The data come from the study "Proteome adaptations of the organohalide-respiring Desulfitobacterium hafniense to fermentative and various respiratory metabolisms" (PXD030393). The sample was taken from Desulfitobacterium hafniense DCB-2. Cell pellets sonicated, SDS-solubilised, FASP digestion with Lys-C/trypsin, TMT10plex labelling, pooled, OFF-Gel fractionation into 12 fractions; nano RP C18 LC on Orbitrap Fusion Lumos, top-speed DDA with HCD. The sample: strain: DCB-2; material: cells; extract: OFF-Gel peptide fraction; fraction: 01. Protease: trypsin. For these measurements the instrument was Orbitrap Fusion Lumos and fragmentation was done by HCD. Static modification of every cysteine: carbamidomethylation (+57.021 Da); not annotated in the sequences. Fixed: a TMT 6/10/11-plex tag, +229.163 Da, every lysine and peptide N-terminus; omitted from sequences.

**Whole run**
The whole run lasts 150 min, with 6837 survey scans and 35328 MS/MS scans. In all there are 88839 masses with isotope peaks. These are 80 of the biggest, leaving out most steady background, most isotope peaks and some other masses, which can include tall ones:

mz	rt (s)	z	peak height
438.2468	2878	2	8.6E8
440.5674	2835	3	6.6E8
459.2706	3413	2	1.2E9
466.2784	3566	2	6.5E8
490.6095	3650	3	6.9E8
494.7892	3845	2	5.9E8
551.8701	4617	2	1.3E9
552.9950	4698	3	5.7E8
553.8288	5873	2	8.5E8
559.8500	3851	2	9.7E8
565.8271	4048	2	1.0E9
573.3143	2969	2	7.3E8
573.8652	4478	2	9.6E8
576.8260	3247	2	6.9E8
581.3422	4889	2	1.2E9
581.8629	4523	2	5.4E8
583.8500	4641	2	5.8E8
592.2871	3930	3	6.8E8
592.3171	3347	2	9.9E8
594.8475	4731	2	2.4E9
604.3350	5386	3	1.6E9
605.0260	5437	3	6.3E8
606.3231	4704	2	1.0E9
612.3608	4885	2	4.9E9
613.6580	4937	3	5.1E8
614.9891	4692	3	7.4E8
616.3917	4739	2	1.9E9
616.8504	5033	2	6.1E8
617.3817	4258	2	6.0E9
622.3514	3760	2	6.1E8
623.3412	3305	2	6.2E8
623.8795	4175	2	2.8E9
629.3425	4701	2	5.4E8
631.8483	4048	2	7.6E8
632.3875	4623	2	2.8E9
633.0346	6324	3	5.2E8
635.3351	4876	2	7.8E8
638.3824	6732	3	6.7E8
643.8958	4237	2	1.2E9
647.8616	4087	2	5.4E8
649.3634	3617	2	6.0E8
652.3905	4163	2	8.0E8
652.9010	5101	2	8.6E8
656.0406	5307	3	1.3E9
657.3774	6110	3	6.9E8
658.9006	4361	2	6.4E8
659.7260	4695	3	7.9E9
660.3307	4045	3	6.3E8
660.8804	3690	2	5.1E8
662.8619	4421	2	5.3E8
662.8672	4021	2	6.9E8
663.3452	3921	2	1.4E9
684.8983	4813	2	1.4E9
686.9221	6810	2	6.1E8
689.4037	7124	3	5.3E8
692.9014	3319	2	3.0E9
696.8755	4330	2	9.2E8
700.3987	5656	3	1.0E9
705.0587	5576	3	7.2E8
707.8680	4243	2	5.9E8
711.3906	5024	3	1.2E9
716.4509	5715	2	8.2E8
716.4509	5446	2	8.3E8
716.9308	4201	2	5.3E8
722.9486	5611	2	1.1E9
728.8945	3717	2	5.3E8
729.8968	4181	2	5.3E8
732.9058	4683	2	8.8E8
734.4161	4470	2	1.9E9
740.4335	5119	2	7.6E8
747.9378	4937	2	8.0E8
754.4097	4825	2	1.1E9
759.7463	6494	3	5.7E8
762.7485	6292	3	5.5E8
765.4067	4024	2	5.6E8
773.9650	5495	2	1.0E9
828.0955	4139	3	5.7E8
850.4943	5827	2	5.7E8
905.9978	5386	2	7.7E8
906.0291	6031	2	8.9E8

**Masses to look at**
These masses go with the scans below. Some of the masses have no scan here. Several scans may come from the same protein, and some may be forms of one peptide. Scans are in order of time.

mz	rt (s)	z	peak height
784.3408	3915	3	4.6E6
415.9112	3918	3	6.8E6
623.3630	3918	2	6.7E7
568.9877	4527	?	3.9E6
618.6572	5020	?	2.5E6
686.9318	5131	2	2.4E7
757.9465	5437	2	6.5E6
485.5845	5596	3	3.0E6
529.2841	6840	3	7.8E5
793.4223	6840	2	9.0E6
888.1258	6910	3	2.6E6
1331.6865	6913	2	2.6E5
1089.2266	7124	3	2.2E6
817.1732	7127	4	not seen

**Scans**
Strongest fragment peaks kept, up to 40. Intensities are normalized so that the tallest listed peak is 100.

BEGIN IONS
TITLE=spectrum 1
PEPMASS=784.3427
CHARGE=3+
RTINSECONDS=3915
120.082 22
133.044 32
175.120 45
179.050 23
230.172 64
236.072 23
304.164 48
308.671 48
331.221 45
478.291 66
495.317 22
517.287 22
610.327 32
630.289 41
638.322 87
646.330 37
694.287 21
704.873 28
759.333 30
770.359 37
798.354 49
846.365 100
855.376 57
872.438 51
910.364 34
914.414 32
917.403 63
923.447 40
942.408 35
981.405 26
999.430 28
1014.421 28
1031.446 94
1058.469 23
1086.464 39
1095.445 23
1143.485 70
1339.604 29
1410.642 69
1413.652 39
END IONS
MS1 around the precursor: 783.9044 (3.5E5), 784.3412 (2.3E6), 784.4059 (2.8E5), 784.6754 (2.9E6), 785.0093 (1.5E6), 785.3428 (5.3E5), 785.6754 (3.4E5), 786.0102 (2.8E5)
Candidate: TFCCGSGSGLNASENM[Oxidation]EER - confident
Source protein: 4Fe-4S ferredoxin, iron-sulfur binding (Dhaf_0257, B8G0Q6)
Peak assignments: 120.08 = immonium F, 133.04 = immonium C(cam), 175.12 = y1, 230.17 = tag ion, 304.16 = y2, 331.22 = b1, 478.29 = b2, 610.33 = a3, 630.29 = y5-64, 638.32 = b3, 694.29 = y5, 759.33 = y6-64, 770.36 = a4, 798.35 = b4, 846.37 = y7-64, 855.38 = b5, 910.36 = y7, 914.41 = a6, 917.40 = y8-64, 942.41 = b6, 981.41 = y8, 999.43 = b7, 1031.45 = y9-64, 1058.47 = a8, 1086.46 = b8, 1095.45 = y9, 1143.49 = b9

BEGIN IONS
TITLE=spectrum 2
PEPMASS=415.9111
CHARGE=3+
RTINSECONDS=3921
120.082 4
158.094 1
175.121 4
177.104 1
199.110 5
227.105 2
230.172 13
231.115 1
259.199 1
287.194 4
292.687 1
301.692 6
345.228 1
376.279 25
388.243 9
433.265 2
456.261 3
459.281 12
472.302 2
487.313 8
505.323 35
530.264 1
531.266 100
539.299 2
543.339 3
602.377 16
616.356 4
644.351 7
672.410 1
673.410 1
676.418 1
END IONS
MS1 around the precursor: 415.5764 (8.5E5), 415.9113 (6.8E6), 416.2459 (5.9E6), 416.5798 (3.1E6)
Candidate: GEDLPEK - probable
Source protein: 4Fe-4S ferredoxin, iron-sulfur binding (Dhaf_0257, B8G0Q6)
Peak assignments: 199.11 = int. PE-28, 227.11 = int. PE, 230.17 = tag ion, 259.20 = a1, 287.19 = b1, 292.69 = y3-18^2, 301.69 = y3^2, 376.28 = y1, 388.24 = a2, 487.31 = y2-18, 505.32 = y2, 531.27 = b3, 602.38 = y3, 616.36 = a4, 644.35 = b4

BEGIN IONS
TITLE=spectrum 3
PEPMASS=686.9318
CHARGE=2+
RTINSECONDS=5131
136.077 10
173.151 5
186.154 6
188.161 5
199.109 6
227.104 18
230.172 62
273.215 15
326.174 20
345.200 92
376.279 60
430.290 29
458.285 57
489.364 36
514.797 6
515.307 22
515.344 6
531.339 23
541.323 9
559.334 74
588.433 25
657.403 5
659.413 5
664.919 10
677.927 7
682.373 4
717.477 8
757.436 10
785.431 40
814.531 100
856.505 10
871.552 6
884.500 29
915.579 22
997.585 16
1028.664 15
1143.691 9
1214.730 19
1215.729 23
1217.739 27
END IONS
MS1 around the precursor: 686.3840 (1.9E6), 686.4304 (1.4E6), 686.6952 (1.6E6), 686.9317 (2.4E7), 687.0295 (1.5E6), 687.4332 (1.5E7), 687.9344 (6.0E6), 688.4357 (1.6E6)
Candidate: DLTPEVIK - confident
Source protein: 4Fe-4S ferredoxin, iron-sulfur binding (Dhaf_0257, B8G0Q6)
Peak assignments: 199.11 = int. TP, 227.10 = int. PE, 230.17 = tag ion, 326.17 = int. PEV, 345.20 = b1, 376.28 = y1, 430.29 = a2, 458.29 = b2, 489.36 = y2, 531.34 = a3, 541.32 = b3-18, 559.33 = b3, 588.43 = y3, 677.93 = precursor-18^2, 717.48 = y4, 757.44 = a5, 785.43 = b5, 814.53 = y5, 856.51 = a6, 884.50 = b6, 915.58 = y6, 997.59 = b7, 1028.66 = y7

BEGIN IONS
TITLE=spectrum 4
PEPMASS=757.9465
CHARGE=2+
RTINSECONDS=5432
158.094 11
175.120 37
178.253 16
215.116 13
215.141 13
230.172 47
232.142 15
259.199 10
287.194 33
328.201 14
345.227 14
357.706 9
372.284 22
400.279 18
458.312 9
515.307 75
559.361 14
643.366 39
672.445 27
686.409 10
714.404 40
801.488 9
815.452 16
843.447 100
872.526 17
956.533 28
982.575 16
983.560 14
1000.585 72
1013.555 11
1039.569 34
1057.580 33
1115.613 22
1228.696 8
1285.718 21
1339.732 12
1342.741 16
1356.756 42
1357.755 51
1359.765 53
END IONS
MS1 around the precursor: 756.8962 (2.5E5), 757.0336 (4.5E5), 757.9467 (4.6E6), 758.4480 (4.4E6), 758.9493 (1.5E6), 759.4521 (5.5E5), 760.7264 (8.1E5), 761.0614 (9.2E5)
Candidate: GIDQAEITIIGR - confident
Source protein: 4Fe-4S ferredoxin, iron-sulfur binding (Dhaf_0257, B8G0Q6)
Peak assignments: 158.09 = y1-17, 175.12 = y1, 215.12 = y2-17, 215.14 = int. IT, 230.17 = tag ion, 232.14 = y2, 259.20 = a1, 287.19 = b1, 328.20 = y3-17, 345.23 = y3, 372.28 = a2, 400.28 = b2, 458.31 = y4, 515.31 = b3, 559.36 = y5, 643.37 = b4, 672.45 = y6, 686.41 = a5, 714.40 = b5, 801.49 = y7, 815.45 = a6, 843.45 = b6, 872.53 = y8, 956.53 = b7, 982.58 = y9-18, 983.56 = y9-17, 1000.59 = y9, 1039.57 = b8-18, 1057.58 = b8, 1115.61 = y10, 1228.70 = y11

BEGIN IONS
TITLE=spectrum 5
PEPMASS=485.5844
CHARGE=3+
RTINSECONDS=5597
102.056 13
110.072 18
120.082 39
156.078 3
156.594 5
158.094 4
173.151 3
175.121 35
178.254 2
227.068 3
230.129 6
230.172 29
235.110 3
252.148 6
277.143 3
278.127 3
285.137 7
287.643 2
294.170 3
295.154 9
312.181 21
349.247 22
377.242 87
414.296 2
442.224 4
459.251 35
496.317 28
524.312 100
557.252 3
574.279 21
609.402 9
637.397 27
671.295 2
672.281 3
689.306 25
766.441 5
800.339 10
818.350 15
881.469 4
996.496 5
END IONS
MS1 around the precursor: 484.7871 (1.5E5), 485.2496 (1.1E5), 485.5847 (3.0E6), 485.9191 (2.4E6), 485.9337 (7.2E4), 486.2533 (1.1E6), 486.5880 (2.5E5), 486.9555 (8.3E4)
Candidate: FFLEDDFHR - confident
Source protein: Transcriptional regulator, MerR family (Dhaf_1962, B8FR87)
Peak assignments: 102.06 = immonium E, 110.07 = immonium H, 120.08 = immonium F, 156.59 = y2^2, 158.09 = y1-17, 175.12 = y1, 230.13 = y3^2, 230.17 = tag ion, 285.14 = int. FH, 287.64 = y4^2, 294.17 = y2-18, 295.15 = y2-17, 312.18 = y2, 349.25 = a1, 377.24 = b1, 442.22 = y3-17, 459.25 = y3, 496.32 = a2, 524.31 = b2, 557.25 = y4-17, 574.28 = y4, 609.40 = a3, 637.40 = b3, 671.30 = y5-18, 672.28 = y5-17, 689.31 = y5, 766.44 = b4, 800.34 = y6-18, 818.35 = y6, 881.47 = b5, 996.50 = b6

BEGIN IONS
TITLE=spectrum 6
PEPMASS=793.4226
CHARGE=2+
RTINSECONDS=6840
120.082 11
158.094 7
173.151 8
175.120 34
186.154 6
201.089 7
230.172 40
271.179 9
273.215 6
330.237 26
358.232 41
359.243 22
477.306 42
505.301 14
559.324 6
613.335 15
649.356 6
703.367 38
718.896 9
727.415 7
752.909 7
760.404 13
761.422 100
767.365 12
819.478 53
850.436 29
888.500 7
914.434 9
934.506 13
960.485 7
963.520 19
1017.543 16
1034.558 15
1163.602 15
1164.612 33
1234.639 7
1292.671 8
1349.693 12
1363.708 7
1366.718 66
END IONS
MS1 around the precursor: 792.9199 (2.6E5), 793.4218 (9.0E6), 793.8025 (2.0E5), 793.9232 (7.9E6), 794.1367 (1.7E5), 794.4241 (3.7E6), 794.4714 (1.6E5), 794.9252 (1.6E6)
Candidate: QFM[Oxidation]DFLAEALR - confident
Source protein: Transcriptional regulator, MerR family (Dhaf_1962, B8FR87)
Peak assignments: 120.08 = immonium F, 158.09 = y1-17, 175.12 = y1, 230.17 = tag ion, 271.18 = y2-17, 330.24 = a1, 358.23 = b1, 359.24 = y3, 477.31 = a2, 505.30 = b2, 559.32 = y5, 703.37 = b4-64, 761.42 = precursor-64^2, 767.37 = b4, 819.48 = y7, 850.44 = b5-64, 914.43 = b5, 934.51 = y8, 963.52 = b6-64, 1017.54 = y9-64, 1034.56 = b7-64, 1163.60 = b8-64, 1164.61 = y10-64, 1234.64 = b9-64

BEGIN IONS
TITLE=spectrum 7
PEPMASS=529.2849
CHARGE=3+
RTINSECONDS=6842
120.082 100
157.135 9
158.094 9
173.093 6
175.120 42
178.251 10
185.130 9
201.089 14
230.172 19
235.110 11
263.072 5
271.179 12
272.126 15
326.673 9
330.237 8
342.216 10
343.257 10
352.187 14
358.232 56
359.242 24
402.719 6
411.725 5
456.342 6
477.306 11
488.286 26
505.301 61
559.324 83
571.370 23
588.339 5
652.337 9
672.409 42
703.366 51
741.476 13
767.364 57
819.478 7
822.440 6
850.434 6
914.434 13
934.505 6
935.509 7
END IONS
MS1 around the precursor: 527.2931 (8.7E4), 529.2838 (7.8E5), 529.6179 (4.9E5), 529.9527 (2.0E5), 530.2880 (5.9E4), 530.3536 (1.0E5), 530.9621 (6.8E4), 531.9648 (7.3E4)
The same neutral mass as scan 6, in a different charge state and at about the same time. The peaks in common include that scan's b2, b4, b5, y1, y3, y5, y7 and y8.
Candidate: QFM[Oxidation]DFLAEALR - confident
Source protein: Transcriptional regulator, MerR family (Dhaf_1962, B8FR87)
Peak assignments: 120.08 = immonium F, 157.14 = int. LA-28, 158.09 = y1-17, 173.09 = int. AE-28, 175.12 = y1, 185.13 = int. LA, 201.09 = int. AE, 230.17 = tag ion, 263.07 = int. M[Oxidation]D, 271.18 = y2-17, 272.13 = int. AEA, 330.24 = a1, 342.22 = y3-17, 358.23 = b1, 359.24 = y3, 477.31 = a2, 488.29 = y4, 505.30 = b2, 559.32 = y5, 588.34 = b3-64, 652.34 = b3, 672.41 = y6, 703.37 = b4-64, 767.36 = b4, 819.48 = y7, 850.43 = b5-64, 914.43 = b5, 934.51 = y8, 935.51 = y8 M+1

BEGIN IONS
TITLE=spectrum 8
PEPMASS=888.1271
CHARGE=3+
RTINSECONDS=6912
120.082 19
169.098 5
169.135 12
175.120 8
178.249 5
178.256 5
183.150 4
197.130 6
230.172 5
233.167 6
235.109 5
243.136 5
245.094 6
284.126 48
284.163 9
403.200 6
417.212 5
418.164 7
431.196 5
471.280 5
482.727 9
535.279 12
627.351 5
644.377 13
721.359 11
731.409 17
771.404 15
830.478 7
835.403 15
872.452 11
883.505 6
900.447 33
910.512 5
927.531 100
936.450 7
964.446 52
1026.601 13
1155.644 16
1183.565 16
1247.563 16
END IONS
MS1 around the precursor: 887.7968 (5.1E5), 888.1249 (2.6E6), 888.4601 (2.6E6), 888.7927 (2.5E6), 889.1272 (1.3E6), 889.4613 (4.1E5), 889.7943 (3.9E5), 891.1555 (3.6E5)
Candidate: M[Oxidation]GTWNEPADFLEVPVSPITGTR - confident
Source protein: 4Fe-4S ferredoxin, iron-sulfur binding (Dhaf_0257, B8G0Q6)
Peak assignments: 120.08 = immonium F, 169.10 = int. PA, 169.14 = int. VP-28, 175.12 = y1, 197.13 = int. VP, 230.17 = tag ion, 243.14 = int. LE, 284.13 = int. PAD, 284.16 = int. PVS, 417.21 = y4-17, 431.20 = int. PADF, 471.28 = b3-64, 535.28 = b3, 627.35 = y6-17, 644.38 = y6, 721.36 = b4, 731.41 = y7, 771.40 = b5-64, 830.48 = y8, 835.40 = b5, 900.45 = b6-64, 910.51 = y9-17, 927.53 = y9, 936.45 = a6, 964.45 = b6, 1026.60 = y10, 1155.64 = y11, 1183.57 = b9-64, 1247.56 = b9

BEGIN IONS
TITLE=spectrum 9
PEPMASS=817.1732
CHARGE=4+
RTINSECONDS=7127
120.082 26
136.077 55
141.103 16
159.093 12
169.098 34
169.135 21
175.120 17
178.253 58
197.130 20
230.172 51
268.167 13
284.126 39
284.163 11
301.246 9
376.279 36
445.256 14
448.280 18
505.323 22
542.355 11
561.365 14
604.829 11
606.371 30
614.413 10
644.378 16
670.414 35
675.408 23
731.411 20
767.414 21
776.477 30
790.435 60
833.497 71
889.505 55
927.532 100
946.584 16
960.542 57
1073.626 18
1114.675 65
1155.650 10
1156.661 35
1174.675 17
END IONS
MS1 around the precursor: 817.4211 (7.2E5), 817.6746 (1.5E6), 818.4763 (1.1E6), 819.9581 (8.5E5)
Compared with scan 8, this peptide measures about 603.30 Da heavier. The peaks in common include that scan's y1, y6, y7, y9 and y11.
Candidate: VVNQYM[Oxidation]GTWNEPADFLEVPVSPITGTR - probable
Source protein: 4Fe-4S ferredoxin, iron-sulfur binding (Dhaf_0257, B8G0Q6)
Peak assignments: 120.08 = immonium F, 136.08 = immonium Y, 159.09 = immonium W, 175.12 = y1, 230.17 = tag ion, 284.13 = int. PAD, 284.16 = int. PVS, 301.25 = a1, 542.36 = b3, 644.38 = y6, 670.41 = b4, 731.41 = y7, 927.53 = y9, 1155.65 = y11

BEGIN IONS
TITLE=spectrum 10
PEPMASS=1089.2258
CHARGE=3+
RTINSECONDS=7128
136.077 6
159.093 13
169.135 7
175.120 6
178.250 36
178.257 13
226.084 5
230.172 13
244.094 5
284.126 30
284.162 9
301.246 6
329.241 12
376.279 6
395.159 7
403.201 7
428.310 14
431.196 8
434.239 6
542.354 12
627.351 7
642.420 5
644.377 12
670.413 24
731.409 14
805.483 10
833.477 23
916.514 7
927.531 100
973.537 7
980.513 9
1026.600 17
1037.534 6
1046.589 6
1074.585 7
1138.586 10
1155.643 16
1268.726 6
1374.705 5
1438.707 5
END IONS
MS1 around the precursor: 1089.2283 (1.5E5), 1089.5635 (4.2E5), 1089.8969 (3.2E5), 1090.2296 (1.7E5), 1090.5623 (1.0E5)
Same neutral mass as scan 9, in a different charge state and at about the same time. Shared peaks include scan 9's b3, b4, y1, y6, y7, y9 and y11.
Candidate: VVNQYM[Oxidation]GTWNEPADFLEVPVSPITGTR - confident
Source protein: 4Fe-4S ferredoxin, iron-sulfur binding (Dhaf_0257, B8G0Q6)
Peak assignments: 136.08 = immonium Y, 159.09 = immonium W, 175.12 = y1, 226.08 = int. NE-18, 230.17 = tag ion, 244.09 = int. NE, 284.13 = int. PAD, 284.16 = int. PVS, 301.25 = a1, 329.24 = b1, 428.31 = b2, 431.20 = int. PADF, 434.24 = y4, 542.35 = b3, 627.35 = y6-17, 642.42 = a4, 644.38 = y6, 670.41 = b4, 731.41 = y7, 805.48 = a5, 833.48 = b5, 916.51 = b6-64, 927.53 = y9, 973.54 = b7-64, 980.51 = b6, 1026.60 = y10, 1037.53 = b7, 1074.59 = b8-64, 1138.59 = b8, 1155.64 = y11, 1268.73 = y12, 1374.71 = b10-64, 1438.71 = b10

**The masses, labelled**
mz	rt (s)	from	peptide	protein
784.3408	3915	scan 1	TFCCGSGSGLNASENM[Oxidation]EER	4Fe-4S ferredoxin, iron-sulfur binding (B8G0Q6)
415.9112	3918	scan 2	GEDLPEK	4Fe-4S ferredoxin, iron-sulfur binding (B8G0Q6)
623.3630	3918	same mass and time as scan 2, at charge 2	GEDLPEK	4Fe-4S ferredoxin, iron-sulfur binding (B8G0Q6)
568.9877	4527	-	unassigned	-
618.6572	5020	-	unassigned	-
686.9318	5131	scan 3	DLTPEVIK	4Fe-4S ferredoxin, iron-sulfur binding (B8G0Q6)
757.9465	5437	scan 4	GIDQAEITIIGR	4Fe-4S ferredoxin, iron-sulfur binding (B8G0Q6)
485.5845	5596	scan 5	FFLEDDFHR	Transcriptional regulator, MerR family (B8FR87)
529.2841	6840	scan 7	QFM[Oxidation]DFLAEALR	Transcriptional regulator, MerR family (B8FR87)
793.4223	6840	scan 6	QFM[Oxidation]DFLAEALR	Transcriptional regulator, MerR family (B8FR87)
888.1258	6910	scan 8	M[Oxidation]GTWNEPADFLEVPVSPITGTR	4Fe-4S ferredoxin, iron-sulfur binding (B8G0Q6)
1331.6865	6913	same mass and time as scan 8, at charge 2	M[Oxidation]GTWNEPADFLEVPVSPITGTR	4Fe-4S ferredoxin, iron-sulfur binding (B8G0Q6)
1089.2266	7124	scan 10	VVNQYM[Oxidation]GTWNEPADFLEVPVSPITGTR	4Fe-4S ferredoxin, iron-sulfur binding (B8G0Q6)
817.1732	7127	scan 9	VVNQYM[Oxidation]GTWNEPADFLEVPVSPITGTR	4Fe-4S ferredoxin, iron-sulfur binding (B8G0Q6)

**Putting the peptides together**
- Scans 1, 2, 3, 4, 8, 9 and 10: 6 peptides of 4Fe-4S ferredoxin, iron-sulfur binding (Dhaf_0257, B8G0Q6). These scans cover residues 149-156, 178-189, 336-362, 440-458 and 530-536 of its 542 residues.
- Scans 5, 6 and 7: 2 peptides of Transcriptional regulator, MerR family (Dhaf_1962, B8FR87). These scans cover residues 167-177 and 216-224 of its 250 residues.